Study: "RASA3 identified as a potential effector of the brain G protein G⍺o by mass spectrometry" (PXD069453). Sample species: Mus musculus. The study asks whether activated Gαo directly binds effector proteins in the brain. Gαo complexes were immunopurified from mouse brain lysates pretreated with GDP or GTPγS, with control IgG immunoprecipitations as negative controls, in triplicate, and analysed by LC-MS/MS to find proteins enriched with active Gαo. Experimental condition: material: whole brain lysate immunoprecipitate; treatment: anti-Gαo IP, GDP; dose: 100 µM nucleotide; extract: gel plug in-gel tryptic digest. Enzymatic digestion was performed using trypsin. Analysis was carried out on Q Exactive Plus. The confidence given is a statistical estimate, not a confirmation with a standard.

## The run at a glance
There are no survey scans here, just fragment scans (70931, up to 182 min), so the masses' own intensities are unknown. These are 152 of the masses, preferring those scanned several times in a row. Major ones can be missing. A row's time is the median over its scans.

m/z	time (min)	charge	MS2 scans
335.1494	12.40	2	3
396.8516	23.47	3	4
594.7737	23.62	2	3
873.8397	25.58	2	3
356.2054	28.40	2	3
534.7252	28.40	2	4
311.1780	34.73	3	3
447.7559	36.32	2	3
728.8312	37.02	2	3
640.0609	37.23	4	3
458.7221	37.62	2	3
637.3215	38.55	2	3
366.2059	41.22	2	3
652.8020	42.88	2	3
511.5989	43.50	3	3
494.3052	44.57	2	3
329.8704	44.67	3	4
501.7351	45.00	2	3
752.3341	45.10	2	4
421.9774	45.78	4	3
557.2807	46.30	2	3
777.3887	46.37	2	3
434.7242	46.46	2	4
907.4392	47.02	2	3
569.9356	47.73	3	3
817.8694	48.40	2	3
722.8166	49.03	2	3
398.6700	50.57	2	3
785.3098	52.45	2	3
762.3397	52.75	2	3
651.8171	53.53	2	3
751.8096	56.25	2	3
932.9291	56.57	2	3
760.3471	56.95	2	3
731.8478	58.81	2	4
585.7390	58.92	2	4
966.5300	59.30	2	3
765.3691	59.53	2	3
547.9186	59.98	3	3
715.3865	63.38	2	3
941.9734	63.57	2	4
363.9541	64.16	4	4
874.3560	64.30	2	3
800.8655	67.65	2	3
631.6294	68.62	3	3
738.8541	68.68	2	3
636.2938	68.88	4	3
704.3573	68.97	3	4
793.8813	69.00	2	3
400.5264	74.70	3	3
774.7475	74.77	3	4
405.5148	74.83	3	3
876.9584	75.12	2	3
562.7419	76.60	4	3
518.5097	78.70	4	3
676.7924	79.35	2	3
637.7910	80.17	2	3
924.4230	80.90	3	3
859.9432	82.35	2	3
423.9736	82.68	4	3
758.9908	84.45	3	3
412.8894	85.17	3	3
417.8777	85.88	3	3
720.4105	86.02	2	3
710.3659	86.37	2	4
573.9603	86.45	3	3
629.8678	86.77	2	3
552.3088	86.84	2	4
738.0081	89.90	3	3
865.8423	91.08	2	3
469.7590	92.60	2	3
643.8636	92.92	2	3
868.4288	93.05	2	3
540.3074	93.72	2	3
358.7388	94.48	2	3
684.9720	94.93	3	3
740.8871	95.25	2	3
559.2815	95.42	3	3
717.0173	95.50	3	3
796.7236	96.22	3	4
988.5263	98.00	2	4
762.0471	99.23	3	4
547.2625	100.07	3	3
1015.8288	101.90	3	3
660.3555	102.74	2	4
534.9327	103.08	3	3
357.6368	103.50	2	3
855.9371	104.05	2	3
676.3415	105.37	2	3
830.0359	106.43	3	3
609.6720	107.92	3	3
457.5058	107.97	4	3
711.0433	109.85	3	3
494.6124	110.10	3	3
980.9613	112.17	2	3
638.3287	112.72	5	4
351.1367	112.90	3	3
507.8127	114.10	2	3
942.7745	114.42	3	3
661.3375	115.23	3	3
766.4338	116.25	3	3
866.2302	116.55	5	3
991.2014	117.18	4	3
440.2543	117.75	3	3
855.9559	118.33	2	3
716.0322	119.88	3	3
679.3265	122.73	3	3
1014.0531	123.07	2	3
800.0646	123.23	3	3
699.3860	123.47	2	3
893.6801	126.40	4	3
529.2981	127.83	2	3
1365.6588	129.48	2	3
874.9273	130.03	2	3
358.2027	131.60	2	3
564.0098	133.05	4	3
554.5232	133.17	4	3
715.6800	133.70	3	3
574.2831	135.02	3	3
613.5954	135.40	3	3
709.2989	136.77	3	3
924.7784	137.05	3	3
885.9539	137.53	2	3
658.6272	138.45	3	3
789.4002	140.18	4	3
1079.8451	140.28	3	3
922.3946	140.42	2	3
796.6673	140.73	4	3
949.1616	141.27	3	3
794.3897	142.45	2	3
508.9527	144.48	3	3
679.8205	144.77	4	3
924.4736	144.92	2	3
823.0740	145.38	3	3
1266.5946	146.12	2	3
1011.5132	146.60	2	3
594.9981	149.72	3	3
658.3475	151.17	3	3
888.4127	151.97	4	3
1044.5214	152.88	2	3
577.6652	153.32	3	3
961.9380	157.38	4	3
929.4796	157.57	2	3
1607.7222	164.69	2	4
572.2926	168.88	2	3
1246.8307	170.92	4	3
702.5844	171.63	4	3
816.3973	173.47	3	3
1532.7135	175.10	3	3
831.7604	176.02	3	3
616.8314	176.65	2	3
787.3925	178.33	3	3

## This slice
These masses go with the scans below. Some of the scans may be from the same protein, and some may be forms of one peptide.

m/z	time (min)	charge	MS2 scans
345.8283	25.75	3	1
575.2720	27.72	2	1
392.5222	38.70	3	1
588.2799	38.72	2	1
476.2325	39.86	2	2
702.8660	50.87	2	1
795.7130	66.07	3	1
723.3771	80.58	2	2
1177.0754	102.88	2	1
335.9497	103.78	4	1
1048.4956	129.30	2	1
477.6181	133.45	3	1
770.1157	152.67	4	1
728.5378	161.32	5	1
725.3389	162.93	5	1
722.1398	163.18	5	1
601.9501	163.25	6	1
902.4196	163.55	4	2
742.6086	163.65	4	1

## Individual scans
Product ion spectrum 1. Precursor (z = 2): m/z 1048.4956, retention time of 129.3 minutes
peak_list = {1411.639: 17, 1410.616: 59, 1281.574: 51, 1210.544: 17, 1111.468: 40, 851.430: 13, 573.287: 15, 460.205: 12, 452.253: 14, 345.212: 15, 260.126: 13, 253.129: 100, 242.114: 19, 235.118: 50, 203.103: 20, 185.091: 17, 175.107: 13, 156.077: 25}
Candidate sequences:
  TTEQLIEAVN[-17.0265]NGDFEAYAK, 20%
  TTEQLIEAVNN[-17.0265]GDFEAYAK, 20%
Peaks accounted for (first sequence):
175.107  a(2)
185.091  b(2)-H2O
203.103  b(2)
452.253  y(4)
460.205  b(4)
573.287  b(5)
1111.468  y(10)
1210.544  y(11)
1281.574  y(12)
1410.616  y(13)

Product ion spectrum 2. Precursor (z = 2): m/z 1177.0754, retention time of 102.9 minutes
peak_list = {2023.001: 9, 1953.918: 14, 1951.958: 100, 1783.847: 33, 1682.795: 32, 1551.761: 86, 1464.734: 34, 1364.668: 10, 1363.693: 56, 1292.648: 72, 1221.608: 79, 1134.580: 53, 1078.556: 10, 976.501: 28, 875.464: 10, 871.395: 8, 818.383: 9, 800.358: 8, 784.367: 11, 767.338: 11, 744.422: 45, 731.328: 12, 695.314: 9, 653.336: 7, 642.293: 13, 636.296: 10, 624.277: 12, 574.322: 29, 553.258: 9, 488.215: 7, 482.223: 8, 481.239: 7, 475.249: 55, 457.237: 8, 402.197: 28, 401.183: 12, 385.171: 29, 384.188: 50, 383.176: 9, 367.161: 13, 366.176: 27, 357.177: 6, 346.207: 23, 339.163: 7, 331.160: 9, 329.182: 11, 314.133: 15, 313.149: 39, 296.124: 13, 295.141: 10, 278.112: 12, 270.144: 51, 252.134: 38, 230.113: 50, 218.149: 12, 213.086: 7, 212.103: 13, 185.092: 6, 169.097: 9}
Candidate sequences:
  QTTAPATMSTAASGTTMGLVEQAK, 99%
Peaks accounted for:
169.097  internal AP
212.103  b(2)-H2O
213.086  b(2)-NH3
218.149  y(2)
230.113  b(2)
252.134  internal TAP-H2O
270.144  internal TAP
313.149  b(3)-H2O
314.133  b(3)-NH3
329.182  y(3)-NH3
331.160  b(3)
339.163  internal VEQ-H2O
346.207  y(3)
357.177  internal VEQ
384.188  b(4)-H2O
385.171  b(4)-NH3
401.183  internal PATM
402.197  b(4)
457.237  y(4)-H2O
475.249  y(4)
481.239  b(5)-H2O
482.223  b(5)-NH3
488.215  internal PATMS
553.258  b(6)-NH3
574.322  y(5)
744.422  y(7)
784.367  b(8)-H2O
871.395  b(9)-H2O
875.464  y(8)
976.501  y(9)
1134.580  y(11)
1221.608  y(12)
1292.648  y(13)
1363.693  y(14)
1464.734  y(15)
1551.761  y(16)
1682.795  y(17)
1783.847  y(18)
1951.958  y(20)

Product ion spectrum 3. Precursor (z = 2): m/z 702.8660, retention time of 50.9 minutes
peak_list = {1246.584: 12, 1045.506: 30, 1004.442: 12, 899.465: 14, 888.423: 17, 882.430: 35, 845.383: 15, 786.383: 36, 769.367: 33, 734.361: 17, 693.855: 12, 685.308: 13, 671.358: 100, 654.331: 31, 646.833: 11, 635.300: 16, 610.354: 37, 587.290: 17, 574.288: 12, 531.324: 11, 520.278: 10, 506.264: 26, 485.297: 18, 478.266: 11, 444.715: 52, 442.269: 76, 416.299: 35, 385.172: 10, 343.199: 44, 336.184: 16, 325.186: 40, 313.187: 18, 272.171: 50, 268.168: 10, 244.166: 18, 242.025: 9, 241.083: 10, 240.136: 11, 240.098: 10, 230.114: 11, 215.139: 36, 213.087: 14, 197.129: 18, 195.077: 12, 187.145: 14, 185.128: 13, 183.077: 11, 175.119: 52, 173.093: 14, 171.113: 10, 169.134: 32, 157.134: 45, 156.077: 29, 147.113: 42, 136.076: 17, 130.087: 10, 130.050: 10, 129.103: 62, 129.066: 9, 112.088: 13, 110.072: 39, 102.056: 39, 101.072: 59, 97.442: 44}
Candidate sequences:
  LTQYIDGQ[+0.9840]GRPR, 98%
Peaks accounted for:
101.072  imm Q
112.088  imm R-NH3
136.076  imm Y
175.119  y(1)
187.145  a(2)
197.129  b(2)-H2O
215.139  b(2)
230.114  internal TQ
272.171  y(2)
325.186  b(3)-H2O
336.184  y(6) 2+
343.199  b(3)
478.266  a(4)
485.297  y(4)
506.264  b(4)
587.290  y(10)-NH3 2+
654.331  y(6)-NH3
671.358  y(6)
693.855  parent-H2O 2+
734.361  b(6)
769.367  y(7)-NH3
786.383  y(7)
882.430  y(8)-NH3
899.465  y(8)
1045.506  y(9)-NH3

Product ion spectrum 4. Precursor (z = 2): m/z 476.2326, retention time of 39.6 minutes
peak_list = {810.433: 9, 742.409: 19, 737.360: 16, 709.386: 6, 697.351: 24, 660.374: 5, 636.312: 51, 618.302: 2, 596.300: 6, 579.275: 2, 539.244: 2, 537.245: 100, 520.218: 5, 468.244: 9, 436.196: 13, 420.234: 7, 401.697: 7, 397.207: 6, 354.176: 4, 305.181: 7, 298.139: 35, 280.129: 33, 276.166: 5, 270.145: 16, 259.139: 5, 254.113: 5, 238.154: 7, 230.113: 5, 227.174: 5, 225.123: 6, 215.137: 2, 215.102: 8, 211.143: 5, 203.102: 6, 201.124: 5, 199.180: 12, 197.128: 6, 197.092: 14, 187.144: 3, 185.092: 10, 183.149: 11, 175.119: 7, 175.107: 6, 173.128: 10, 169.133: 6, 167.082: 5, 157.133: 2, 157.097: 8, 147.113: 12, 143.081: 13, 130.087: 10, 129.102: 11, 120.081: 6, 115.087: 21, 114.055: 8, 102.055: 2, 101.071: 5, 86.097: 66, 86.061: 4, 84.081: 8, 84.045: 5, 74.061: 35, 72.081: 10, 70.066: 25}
Candidate sequences:
  [+42.0106]-ATTVTC[+57.0215]TR, 99%
Peaks accounted for:
72.081  imm V
74.061  imm T
86.061  a(1)
114.055  b(1)
175.119  y(1)
197.092  b(2)-H2O
215.102  b(2)
259.139  y(2)-NH3
276.166  y(2)
298.139  b(3)-H2O
397.207  b(4)-H2O
436.196  y(3)
520.218  y(4)-NH3
537.245  y(4)
618.302  y(5)-H2O
636.312  y(5)
737.360  y(6)
Probably mixed in: AALTQYSAK/2 at m/z 476.76, with b(2) 143.081, y(1) 147.113, y(3) 305.181, y(4) 468.244, y(5) 596.300, y(6) 697.351, y(7) 810.433

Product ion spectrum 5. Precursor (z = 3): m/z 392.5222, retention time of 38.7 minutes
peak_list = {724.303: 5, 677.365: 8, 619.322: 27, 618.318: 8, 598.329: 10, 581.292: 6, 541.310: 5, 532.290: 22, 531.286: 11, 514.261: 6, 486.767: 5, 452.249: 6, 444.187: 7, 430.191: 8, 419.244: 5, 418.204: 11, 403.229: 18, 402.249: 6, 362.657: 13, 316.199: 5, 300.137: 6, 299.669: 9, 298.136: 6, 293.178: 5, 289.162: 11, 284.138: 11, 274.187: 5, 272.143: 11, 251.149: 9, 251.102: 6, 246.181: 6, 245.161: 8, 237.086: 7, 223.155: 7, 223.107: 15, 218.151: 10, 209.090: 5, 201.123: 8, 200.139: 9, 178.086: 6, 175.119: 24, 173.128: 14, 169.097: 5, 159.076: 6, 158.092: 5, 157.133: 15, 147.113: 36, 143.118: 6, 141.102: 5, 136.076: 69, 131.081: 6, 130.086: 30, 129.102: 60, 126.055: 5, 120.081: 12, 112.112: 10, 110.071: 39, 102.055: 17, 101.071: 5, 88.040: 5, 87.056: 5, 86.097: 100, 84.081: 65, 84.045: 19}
Candidate sequences:
  [+26.0157]-LC[+57.0215]TGHEYAAK, 90%
Peaks accounted for:
84.045  imm E-H2O
84.081  imm K-NH3
86.097  imm L/I
102.055  imm E
110.071  imm H
112.112  a(1)
129.102  y(1)-H2O
130.086  y(1)-NH3
136.076  imm Y
147.113  y(1)
200.139  y(2)-H2O
201.123  y(2)-NH3
218.151  y(2)
272.143  a(2)
298.136  b(5) 2+
300.137  b(2)
362.657  b(6) 2+
444.187  b(7) 2+
452.249  y(4)
581.292  y(5)
724.303  b(6)

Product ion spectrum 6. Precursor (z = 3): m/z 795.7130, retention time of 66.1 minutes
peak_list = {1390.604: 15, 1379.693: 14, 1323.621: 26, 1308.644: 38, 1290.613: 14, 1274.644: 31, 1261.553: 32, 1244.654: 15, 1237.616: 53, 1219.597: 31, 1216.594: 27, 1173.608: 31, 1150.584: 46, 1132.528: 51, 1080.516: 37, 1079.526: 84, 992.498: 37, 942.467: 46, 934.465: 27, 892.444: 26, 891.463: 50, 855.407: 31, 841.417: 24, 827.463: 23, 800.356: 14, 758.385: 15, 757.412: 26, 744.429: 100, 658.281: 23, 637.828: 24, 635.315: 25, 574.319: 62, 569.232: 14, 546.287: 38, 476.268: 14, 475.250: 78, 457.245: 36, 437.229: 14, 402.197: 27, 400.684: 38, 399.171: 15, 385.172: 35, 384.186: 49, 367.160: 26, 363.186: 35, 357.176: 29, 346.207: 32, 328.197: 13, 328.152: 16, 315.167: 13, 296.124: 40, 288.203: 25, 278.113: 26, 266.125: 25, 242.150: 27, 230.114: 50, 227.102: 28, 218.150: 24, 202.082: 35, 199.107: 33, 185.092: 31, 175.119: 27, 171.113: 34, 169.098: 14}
Compared with scan 2, this peptide measures about 31.98 Da heavier. The peaks in common include scan 2's b(2), b(4), y(2), y(3), y(4), y(5) and y(7).
Candidate sequences:
  QTTAPATM[+15.9949]STAASGTTM[+15.9949]GLVEQAK, 99%
Peaks accounted for:
218.150  y(2)
230.114  b(2)
328.197  y(3)-H2O
346.207  y(3)
357.176  internal VEQ
384.186  b(4)-H2O
385.172  b(4)-NH3
402.197  b(4)
437.229  y(8)-H2O 2+
457.245  y(4)-H2O
475.250  y(4)
574.319  y(5)
744.429  y(7)
800.356  b(8)-H2O
827.463  y(8)-CH4SO
891.463  y(8)
992.498  y(9)
1150.584  y(11)
1173.608  y(12)-CH4SO
1219.597  y(12)-H2O
1237.616  y(12)
1244.654  y(13)-CH4SO
1290.613  y(13)-H2O
1308.644  y(13)
1379.693  y(14)

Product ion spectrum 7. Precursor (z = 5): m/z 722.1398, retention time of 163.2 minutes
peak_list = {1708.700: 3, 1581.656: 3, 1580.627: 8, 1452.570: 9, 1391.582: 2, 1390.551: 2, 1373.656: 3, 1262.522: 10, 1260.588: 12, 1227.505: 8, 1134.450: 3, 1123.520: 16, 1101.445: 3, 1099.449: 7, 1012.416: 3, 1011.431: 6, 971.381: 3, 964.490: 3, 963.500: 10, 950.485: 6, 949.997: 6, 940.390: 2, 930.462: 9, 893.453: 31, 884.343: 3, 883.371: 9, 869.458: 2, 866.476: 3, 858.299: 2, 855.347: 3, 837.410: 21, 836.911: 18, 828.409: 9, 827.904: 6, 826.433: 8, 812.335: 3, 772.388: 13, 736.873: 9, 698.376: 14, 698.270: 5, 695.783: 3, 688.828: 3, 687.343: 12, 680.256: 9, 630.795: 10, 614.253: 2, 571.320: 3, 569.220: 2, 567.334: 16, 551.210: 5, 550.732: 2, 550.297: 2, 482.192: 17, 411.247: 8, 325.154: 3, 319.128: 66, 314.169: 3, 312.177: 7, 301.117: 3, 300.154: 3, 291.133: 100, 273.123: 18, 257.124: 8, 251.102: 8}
Candidate sequences:
  [+26.0157]-EYYSEADASHC[+57.0215]IQQILEAVLHC[+57.0215]HQMGVVHR, 90%
Peaks accounted for:
251.102  internal YS
257.124  internal QQ
291.133  a(2)
300.154  internal EAV
301.117  b(2)-H2O
312.177  y(2)
314.169  internal LEA
319.128  b(2)
411.247  y(3)
482.192  b(3)
551.210  b(4)-H2O
567.334  y(5)
569.220  b(4)
630.795  y(10) 2+
680.256  b(5)-H2O
687.343  y(11) 2+
698.270  b(5)
698.376  y(6)
736.873  y(12) 2+
772.388  y(13) 2+
826.433  y(7)
827.904  y(14)-H2O 2+
828.409  y(14)-NH3 2+
836.911  y(14) 2+
837.410  y(14) 2+ M+1
884.343  b(7)
893.453  y(15) 2+
949.997  y(16) 2+
963.500  y(8)
1123.520  y(9)
1260.588  y(10)
1373.656  y(11)
1452.570  b(12)
1580.627  b(13)
1708.700  b(14)

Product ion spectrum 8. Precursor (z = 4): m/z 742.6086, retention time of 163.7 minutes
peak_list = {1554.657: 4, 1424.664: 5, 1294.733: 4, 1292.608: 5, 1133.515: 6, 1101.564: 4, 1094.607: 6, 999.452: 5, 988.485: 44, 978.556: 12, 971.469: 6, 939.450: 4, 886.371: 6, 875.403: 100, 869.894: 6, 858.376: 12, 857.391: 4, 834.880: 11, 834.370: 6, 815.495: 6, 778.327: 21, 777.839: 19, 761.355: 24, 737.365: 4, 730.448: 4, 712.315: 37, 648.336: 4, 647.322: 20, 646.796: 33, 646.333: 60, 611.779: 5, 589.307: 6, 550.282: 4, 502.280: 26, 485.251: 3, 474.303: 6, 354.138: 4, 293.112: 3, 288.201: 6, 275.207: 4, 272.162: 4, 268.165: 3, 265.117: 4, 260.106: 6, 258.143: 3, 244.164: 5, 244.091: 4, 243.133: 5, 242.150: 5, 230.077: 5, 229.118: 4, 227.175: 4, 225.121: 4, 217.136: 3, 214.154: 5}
Candidate sequences:
  TDHSTTIDHNVAMMLAQLINDGSPMVR, 99%
Peaks accounted for:
214.154  internal QL-CO
227.175  internal LI
229.118  internal ID
230.077  internal ND
242.150  internal QL
243.133  y(4)-NH3 2+
354.138  b(3)
485.251  y(4)-NH3
502.280  y(4)
589.307  y(5)
646.333  y(6)
646.796  b(12) 2+
712.315  b(13) 2+
761.355  y(7)
777.839  b(14) 2+
834.370  b(15) 2+
857.391  y(8)-H2O
858.376  y(8)-NH3
869.894  b(16) 2+
875.403  y(8)
971.469  y(9)-NH3
988.485  y(9)
1101.564  y(10)
1292.608  b(12)
1424.664  y(26)-H2O 2+
1554.657  b(14)

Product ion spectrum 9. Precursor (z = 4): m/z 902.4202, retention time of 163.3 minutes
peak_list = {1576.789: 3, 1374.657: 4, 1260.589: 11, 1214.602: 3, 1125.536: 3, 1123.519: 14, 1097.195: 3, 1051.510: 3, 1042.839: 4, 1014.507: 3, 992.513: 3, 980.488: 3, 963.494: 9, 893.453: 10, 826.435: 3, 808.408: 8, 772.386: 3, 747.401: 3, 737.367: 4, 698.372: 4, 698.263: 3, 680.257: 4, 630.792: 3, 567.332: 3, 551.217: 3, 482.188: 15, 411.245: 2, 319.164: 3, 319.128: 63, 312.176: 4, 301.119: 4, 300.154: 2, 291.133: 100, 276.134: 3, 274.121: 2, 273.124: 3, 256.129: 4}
Candidate sequences:
  [+26.0157]-EYYSEADASHC[+57.0215]IQQILEAVLHC[+57.0215]HQMGVVHR, 40%
Peaks accounted for:
274.121  internal C[+57.0215]I
291.133  a(2)
300.154  internal EAV
301.119  b(2)-H2O
312.176  y(2)
319.128  b(2)
411.245  y(3)
482.188  b(3)
551.217  b(4)-H2O
567.332  y(5)
630.792  y(10) 2+
680.257  b(5)-H2O
698.263  b(5)
698.372  y(6)
772.386  y(13) 2+
826.435  y(7)
893.453  y(15) 2+
963.494  y(8)
1123.519  y(9)
1214.602  y(20) 2+
1260.589  y(10)

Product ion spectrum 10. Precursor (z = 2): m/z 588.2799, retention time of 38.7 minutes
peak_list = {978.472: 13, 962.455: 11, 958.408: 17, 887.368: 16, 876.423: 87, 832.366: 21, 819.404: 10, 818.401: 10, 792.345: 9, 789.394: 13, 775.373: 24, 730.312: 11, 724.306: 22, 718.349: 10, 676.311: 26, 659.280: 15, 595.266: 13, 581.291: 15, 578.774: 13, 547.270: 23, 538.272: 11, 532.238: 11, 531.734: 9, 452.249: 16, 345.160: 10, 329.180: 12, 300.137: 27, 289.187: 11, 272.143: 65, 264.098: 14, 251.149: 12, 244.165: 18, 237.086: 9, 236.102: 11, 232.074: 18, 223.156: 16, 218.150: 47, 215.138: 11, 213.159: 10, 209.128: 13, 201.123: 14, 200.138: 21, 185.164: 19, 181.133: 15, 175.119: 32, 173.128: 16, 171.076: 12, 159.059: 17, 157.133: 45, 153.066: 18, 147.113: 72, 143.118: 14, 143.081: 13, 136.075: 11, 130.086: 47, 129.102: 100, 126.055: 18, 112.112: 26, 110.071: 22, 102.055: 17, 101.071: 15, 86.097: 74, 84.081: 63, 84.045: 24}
The same neutral mass as scan 5, in a different charge state and at about the same time. Recurring here: scan 5's b(2), b(6), y(1), y(2), y(4) and y(5).
Candidate sequences:
  [+26.0157]-LC[+57.0215]TGHEYAAK, 90%
Peaks accounted for:
84.045  imm E-H2O
84.081  imm K-NH3
86.097  imm L/I
102.055  imm E
110.071  imm H
112.112  a(1)
129.102  y(1)-H2O
130.086  y(1)-NH3
136.075  imm Y
143.081  internal AA
147.113  y(1)
200.138  y(2)-H2O
201.123  y(2)-NH3
218.150  y(2)
272.143  a(2)
289.187  y(3)
300.137  b(2)
452.249  y(4)
581.291  y(5)
595.266  b(5)
718.349  y(6)
724.306  b(6)
775.373  y(7)
876.423  y(8)
887.368  b(7)
958.408  b(8)

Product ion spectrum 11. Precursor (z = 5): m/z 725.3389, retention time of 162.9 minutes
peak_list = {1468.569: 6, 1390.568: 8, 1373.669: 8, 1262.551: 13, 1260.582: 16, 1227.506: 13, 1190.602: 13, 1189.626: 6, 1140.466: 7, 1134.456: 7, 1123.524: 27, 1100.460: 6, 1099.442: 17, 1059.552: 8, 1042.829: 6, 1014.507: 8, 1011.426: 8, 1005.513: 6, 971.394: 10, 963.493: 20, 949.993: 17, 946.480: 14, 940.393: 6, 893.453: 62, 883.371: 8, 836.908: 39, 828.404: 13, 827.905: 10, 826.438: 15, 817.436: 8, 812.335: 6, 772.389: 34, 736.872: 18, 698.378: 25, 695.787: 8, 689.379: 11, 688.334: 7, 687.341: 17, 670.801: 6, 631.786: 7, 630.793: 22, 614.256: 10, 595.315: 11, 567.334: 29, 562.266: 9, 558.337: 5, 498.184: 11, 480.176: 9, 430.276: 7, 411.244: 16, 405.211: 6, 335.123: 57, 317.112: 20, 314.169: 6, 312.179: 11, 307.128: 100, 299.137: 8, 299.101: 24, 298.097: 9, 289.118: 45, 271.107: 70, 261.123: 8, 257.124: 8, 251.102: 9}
Against scan 7, the neutral mass is about 16.00 Da heavier. Shared peaks include scan 7's y(10) 2+, y(11), y(11) 2+, y(12) 2+, y(13) 2+, y(14) 2+, y(15) 2+ and y(16) 2+. Moved by the same mass: that scan's b(2) to 335.123, b(3) to 498.184, b(12) to 1468.569.
Candidate sequences:
  [+42.0106]-EYYSEADASHC[+57.0215]IQQILEAVLHC[+57.0215]HQMGVVHR, 85%
Peaks accounted for:
251.102  internal YS
257.124  internal QQ
298.097  internal HC[+57.0215]
307.128  a(2)
312.179  y(2)
314.169  internal LEA
317.112  b(2)-H2O
335.123  b(2)
405.211  y(7)-NH3 2+
411.244  y(3)
480.176  b(3)-H2O
498.184  b(3)
562.266  y(9) 2+
567.334  y(5)
630.793  y(10) 2+
687.341  y(11) 2+
698.378  y(6)
736.872  y(12) 2+
772.389  y(13) 2+
826.438  y(7)
827.905  y(14)-H2O 2+
828.404  y(14)-NH3 2+
836.908  y(14) 2+
893.453  y(15) 2+
946.480  y(8)-NH3
949.993  y(16) 2+
963.493  y(8)
1005.513  y(17)-NH3 2+
1123.524  y(9)
1260.582  y(10)
1373.669  y(11)
1468.569  b(12)

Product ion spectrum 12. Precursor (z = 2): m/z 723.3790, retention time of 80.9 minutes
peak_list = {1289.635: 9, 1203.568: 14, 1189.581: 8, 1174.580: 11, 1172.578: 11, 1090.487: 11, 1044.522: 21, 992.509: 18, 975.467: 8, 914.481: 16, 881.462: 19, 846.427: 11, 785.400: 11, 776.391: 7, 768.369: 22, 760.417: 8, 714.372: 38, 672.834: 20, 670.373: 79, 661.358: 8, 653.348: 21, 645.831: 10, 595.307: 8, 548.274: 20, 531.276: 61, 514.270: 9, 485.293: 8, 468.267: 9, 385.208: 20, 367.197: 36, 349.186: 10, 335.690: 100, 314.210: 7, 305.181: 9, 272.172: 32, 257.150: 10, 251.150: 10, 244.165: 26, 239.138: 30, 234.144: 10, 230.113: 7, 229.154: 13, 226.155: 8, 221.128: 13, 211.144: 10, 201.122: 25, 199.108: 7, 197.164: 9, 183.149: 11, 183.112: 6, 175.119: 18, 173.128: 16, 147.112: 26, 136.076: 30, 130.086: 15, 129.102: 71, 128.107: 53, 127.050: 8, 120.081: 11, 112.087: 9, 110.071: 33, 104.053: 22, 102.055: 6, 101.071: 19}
Compared with scan 3, this peptide measures about 41.03 Da heavier. Recurring here: that scan's y(1), y(2) and y(4).
Candidate sequences:
  [+42.0106]-LTQYIDGQGRPR, 90%
Peaks accounted for:
101.071  imm Q
112.087  imm R-NH3
128.107  a(1)
136.076  imm Y
175.119  y(1)
229.154  a(2)
230.113  internal TQ
239.138  b(2)-H2O
257.150  b(2)
272.172  y(2)
335.690  y(6) 2+
367.197  b(3)-H2O
385.208  b(3)
468.267  y(4)-NH3
485.293  y(4)
531.276  y(9) 2+
548.274  b(4)
595.307  y(10) 2+
645.831  y(11) 2+
653.348  y(6)-NH3
661.358  b(5)
670.373  y(6)
714.372  parent-H2O 2+
768.369  y(7)-NH3
785.400  y(7)
881.462  y(8)-NH3
1044.522  y(9)-NH3
1172.578  y(10)-NH3
1174.580  b(10)

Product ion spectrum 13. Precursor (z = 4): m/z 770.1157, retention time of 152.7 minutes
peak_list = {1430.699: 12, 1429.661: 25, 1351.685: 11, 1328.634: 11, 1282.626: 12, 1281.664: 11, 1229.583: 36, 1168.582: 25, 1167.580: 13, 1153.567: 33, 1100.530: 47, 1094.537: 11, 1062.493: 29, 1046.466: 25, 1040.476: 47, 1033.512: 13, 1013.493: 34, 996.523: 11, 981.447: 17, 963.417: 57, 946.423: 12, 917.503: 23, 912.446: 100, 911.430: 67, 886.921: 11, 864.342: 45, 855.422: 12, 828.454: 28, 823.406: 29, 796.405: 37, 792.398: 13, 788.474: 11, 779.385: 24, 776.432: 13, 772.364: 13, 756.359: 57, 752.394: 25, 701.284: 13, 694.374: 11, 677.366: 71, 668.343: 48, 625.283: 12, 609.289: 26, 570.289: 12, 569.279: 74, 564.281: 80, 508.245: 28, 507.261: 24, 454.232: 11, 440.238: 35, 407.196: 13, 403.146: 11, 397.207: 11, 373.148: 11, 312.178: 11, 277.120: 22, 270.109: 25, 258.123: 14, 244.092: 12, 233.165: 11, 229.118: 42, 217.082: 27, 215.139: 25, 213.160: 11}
Candidate sequences:
  ASESDAEIKDMKETIFELEDQVEQHR, 90%
Peaks accounted for:
270.109  b(3)-H2O
312.178  y(2)
403.146  internal ESDA
440.238  y(3)
569.279  y(4)
668.343  y(5)
779.385  y(6)-NH3
796.405  y(6)
886.921  y(14) 2+
911.430  y(7)
1040.476  y(8)
1046.466  b(10)
1153.567  y(9)
1429.661  y(11)

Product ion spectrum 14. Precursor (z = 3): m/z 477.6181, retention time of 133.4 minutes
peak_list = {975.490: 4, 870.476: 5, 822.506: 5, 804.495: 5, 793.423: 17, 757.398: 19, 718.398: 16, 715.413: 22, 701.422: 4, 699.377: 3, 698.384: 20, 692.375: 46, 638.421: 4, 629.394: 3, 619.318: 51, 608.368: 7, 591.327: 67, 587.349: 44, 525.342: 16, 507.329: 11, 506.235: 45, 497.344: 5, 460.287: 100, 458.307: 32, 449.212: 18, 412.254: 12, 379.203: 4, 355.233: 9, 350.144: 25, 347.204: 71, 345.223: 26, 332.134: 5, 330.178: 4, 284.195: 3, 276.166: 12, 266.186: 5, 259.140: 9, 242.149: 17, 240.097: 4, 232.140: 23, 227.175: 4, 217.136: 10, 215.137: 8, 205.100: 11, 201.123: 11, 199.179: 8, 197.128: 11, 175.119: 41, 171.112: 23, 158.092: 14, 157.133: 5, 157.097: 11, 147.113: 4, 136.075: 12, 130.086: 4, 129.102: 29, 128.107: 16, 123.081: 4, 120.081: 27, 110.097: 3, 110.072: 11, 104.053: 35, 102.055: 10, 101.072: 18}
Candidate sequences:
  [+42.0106]-LKGAILTTMLATR, 85%
Peaks accounted for:
104.053  imm M
128.107  a(1)
158.092  y(1)-NH3
171.112  b(3) 2+
175.119  y(1)
197.128  internal LT-H2O
199.179  internal IL-CO
215.137  internal LT
227.175  internal IL
242.149  internal GAI
259.140  y(2)-NH3
266.186  b(2)-H2O
276.166  y(2)
284.195  b(2)
330.178  y(3)-NH3
347.204  y(3)
355.233  internal GAIL
412.254  b(4)
460.287  y(4)
497.344  a(5)
507.329  b(5)-H2O
525.342  b(5)
591.327  y(5)
638.421  b(6)
692.375  y(6)
793.423  y(7)
822.506  b(8)-H2O

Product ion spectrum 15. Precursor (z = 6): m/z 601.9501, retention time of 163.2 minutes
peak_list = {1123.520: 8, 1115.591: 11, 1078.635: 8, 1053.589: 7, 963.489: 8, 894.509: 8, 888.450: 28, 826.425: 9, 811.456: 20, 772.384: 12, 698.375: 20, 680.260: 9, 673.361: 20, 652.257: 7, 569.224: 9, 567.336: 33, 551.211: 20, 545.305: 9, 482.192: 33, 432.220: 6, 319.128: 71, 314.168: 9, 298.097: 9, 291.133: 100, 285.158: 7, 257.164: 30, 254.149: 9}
Candidate sequences:
  [+26.0157]-EYYSEADASHC[+57.0215]IQQILEAVLHC[+57.0215]HQMGVVHR, 40%
Peaks accounted for:
291.133  a(2)
298.097  internal HC[+57.0215]
314.168  internal LEA
319.128  b(2)
482.192  b(3)
551.211  b(4)-H2O
567.336  y(5)
569.224  b(4)
680.260  b(5)-H2O
698.375  y(6)
772.384  y(13) 2+
826.425  y(7)
963.489  y(8)
1123.520  y(9)

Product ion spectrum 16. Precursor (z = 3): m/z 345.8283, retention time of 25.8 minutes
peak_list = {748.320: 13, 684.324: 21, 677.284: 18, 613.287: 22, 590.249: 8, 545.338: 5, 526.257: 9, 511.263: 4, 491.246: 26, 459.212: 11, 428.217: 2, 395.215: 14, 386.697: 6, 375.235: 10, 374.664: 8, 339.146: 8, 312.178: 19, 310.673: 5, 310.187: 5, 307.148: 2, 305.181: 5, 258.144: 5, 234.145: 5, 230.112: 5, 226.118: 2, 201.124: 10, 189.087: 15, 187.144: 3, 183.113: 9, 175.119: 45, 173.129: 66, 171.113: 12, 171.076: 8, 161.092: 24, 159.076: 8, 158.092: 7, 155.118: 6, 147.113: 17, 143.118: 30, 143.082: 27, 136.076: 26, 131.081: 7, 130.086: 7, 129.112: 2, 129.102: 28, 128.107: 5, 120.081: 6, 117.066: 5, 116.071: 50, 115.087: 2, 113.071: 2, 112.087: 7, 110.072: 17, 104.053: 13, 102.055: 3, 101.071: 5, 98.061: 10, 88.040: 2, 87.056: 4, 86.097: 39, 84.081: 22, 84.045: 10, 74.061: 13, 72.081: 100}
Candidate sequences:
  STVASMM[+15.9949]HR, 98%
Peaks accounted for:
72.081  imm V
74.061  imm T
104.053  imm M
110.072  imm H
112.087  imm R-NH3
129.112  imm R
158.092  y(1)-NH3
161.092  a(2)
171.076  b(2)-H2O
175.119  y(1)
189.087  b(2)
230.112  y(3) 2+
258.144  internal VAS
307.148  y(5)-CH4SO 2+
312.178  y(2)
339.146  y(5) 2+
374.664  y(6) 2+
395.215  y(3)-CH4SO
428.217  b(5)-H2O
459.212  y(3)
526.257  y(4)-CH4SO
590.249  y(4)
613.287  y(5)-CH4SO
677.284  y(5)
684.324  y(6)-CH4SO
748.320  y(6)

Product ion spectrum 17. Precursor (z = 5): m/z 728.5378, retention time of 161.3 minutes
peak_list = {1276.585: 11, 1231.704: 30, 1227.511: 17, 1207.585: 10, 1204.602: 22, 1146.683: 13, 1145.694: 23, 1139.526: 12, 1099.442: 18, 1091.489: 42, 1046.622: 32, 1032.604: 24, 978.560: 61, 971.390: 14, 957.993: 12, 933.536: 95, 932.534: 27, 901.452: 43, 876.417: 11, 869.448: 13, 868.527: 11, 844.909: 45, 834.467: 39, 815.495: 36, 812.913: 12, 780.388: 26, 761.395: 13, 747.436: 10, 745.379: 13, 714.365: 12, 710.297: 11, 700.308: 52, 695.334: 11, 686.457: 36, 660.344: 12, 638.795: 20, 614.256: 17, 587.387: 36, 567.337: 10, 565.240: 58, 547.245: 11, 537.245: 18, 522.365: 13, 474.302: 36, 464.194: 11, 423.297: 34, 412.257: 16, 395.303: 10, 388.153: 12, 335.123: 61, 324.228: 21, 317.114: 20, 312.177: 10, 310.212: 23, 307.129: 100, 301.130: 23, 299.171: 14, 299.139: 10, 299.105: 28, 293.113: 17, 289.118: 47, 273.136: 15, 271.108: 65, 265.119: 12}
Candidate sequences:
  [+42.0106]-EYYSEADASHC[+57.0215]IQQILEAVLHC[+57.0215]HQM[+15.9949]GVVHR, 35%
Peaks accounted for:
307.129  a(2)
312.177  y(2)
317.114  b(2)-H2O
335.123  b(2)
567.337  y(5)
638.795  y(10) 2+
695.334  y(11) 2+
714.365  y(6)
780.388  y(13) 2+
812.913  y(14)-CH4SO 2+
844.909  y(14) 2+
869.448  y(15)-CH4SO 2+
901.452  y(15) 2+
957.993  y(16) 2+
1139.526  y(9)
1276.585  y(10)

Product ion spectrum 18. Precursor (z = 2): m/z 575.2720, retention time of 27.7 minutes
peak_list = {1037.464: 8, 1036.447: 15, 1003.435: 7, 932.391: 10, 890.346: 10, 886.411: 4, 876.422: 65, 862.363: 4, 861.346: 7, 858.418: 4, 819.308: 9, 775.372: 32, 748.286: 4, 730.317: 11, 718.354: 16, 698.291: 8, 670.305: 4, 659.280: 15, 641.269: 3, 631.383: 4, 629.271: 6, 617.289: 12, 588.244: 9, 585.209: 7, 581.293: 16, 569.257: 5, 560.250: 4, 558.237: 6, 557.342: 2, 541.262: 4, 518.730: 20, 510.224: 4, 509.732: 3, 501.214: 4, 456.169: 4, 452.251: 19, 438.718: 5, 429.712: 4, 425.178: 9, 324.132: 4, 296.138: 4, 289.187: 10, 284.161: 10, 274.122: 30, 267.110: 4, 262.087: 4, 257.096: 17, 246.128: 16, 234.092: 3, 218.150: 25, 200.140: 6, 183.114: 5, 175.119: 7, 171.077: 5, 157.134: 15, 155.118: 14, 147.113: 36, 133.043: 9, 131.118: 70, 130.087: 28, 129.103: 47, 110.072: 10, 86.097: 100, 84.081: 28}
Compared with scan 5, this peptide measures about 26.02 Da lighter. Shared peaks include scan 5's y(1), y(2), y(4) and y(5). Moved by the same mass: that scan's b(2) to 274.122, b(6) to 698.291.
Candidate sequences:
  LC[+57.0215]TGHEYAAK, 99%
Peaks accounted for:
84.081  imm K-NH3
86.097  imm L/I
110.072  imm H
129.103  y(1)-H2O
130.087  y(1)-NH3
133.043  imm C(cam)
147.113  y(1)
200.140  y(2)-H2O
218.150  y(2)
234.092  internal C[+57.0215]T-CO
246.128  a(2)
262.087  internal C[+57.0215]T
267.110  internal HE
274.122  b(2)
289.187  y(3)
296.138  internal TGH
324.132  internal GHE
425.178  internal TGHE
429.712  y(8)-H2O 2+
438.718  y(8) 2+
452.251  y(4)
456.169  internal C[+57.0215]TGH
518.730  y(9) 2+
569.257  b(5)
581.293  y(5)
698.291  b(6)
718.354  y(6)
775.372  y(7)
858.418  y(8)-H2O
876.422  y(8)
932.391  b(8)
1003.435  b(9)
1036.447  y(9)

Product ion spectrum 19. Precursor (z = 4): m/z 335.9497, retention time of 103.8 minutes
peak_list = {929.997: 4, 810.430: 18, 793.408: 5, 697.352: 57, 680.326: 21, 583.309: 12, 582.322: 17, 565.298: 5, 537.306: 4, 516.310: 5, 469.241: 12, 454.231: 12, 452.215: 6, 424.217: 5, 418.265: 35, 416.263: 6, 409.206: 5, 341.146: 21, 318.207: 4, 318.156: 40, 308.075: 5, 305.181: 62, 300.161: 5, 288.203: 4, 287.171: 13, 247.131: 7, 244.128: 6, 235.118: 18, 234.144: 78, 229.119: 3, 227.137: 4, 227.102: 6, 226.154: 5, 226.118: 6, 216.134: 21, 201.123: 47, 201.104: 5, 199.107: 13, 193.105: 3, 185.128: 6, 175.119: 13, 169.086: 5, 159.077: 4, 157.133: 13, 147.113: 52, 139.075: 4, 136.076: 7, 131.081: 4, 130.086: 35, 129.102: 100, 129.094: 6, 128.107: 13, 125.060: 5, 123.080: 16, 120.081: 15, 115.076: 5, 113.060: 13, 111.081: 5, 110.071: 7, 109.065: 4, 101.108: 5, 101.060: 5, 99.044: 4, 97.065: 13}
Candidate sequences:
  DLKPENLLLASK, 99%
Peaks accounted for:
101.108  imm K
129.102  y(1)-H2O
130.086  y(1)-NH3
131.081  internal AS-CO
147.113  y(1)
157.133  internal LA-CO
159.077  internal AS
185.128  internal LA
199.107  internal PE-CO
201.123  a(2)
216.134  y(2)-H2O
226.154  internal KP
227.102  internal PE
229.119  b(2)
234.144  y(2)
287.171  y(3)-H2O
305.181  y(3)
341.146  internal PEN
418.265  y(4)
454.231  internal PENL
469.241  internal KPEN
565.298  b(5)-H2O
583.309  b(5)
680.326  b(6)-NH3
697.352  b(6)
793.408  b(7)-NH3
810.430  b(7)

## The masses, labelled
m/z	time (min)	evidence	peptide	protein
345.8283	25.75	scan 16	STVASMM[+15.9949]HR	Camk2b (or a close relative)
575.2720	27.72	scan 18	LC[+57.0215]TGHEYAAK	Camk2b
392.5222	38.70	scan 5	[+26.0157]-LC[+57.0215]TGHEYAAK	Camk2b
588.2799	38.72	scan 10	[+26.0157]-LC[+57.0215]TGHEYAAK	Camk2b
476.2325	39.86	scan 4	[+42.0106]-ATTVTC[+57.0215]TR	Camk2b
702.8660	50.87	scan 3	LTQYIDGQ[+0.9840]GRPR	Camk2b (or a close relative)
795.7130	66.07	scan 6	QTTAPATM[+15.9949]STAASGTTM[+15.9949]GLVEQAK	Camk2b
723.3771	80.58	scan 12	[+42.0106]-LTQYIDGQGRPR	Camk2b (or a close relative)
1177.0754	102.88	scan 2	QTTAPATMSTAASGTTMGLVEQAK	Camk2b
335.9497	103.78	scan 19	DLKPENLLLASK	Camk2b (or a close relative)
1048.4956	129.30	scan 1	TTEQLIEAVN[-17.0265]NGDFEAYAK (only a guess)	Camk2b, if the peptide is right
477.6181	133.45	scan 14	[+42.0106]-LKGAILTTMLATR	Camk2b (or a close relative)
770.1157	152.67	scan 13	ASESDAEIKDMKETIFELEDQVEQHR	Specc1
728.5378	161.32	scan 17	[+42.0106]-EYYSEADASHC[+57.0215]IQQILEAVLHC[+57.0215]HQM[+15.9949]GVVHR (only a guess)	Camk2b (or a close relative), if the peptide is right
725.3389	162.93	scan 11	[+42.0106]-EYYSEADASHC[+57.0215]IQQILEAVLHC[+57.0215]HQMGVVHR	Camk2b (or a close relative)
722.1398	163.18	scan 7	[+26.0157]-EYYSEADASHC[+57.0215]IQQILEAVLHC[+57.0215]HQMGVVHR	Camk2b (or a close relative)
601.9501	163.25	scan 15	[+26.0157]-EYYSEADASHC[+57.0215]IQQILEAVLHC[+57.0215]HQMGVVHR (only a guess)	Camk2b (or a close relative), if the peptide is right
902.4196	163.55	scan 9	[+26.0157]-EYYSEADASHC[+57.0215]IQQILEAVLHC[+57.0215]HQMGVVHR (only a guess)	Camk2b (or a close relative), if the peptide is right
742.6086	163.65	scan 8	TDHSTTIDHNVAMMLAQLINDGSPMVR	Rptor

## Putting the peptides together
- Scans 2, 3, 4, 5, 6, 7, 10, 11, 12, 14, 16, 18 and 19: 8 peptides of Calcium/calmodulin-dependent protein kinase type II subunit beta (Camk2b, P28652). These scans cover residues 2-9, 34-43, 106-147, 276-284, 300-312, 319-342 and 498-509 of its 542 residues. 5 of the peptides could also come from a close relative. Scans 1, 9, 15 and 17 may belong here too.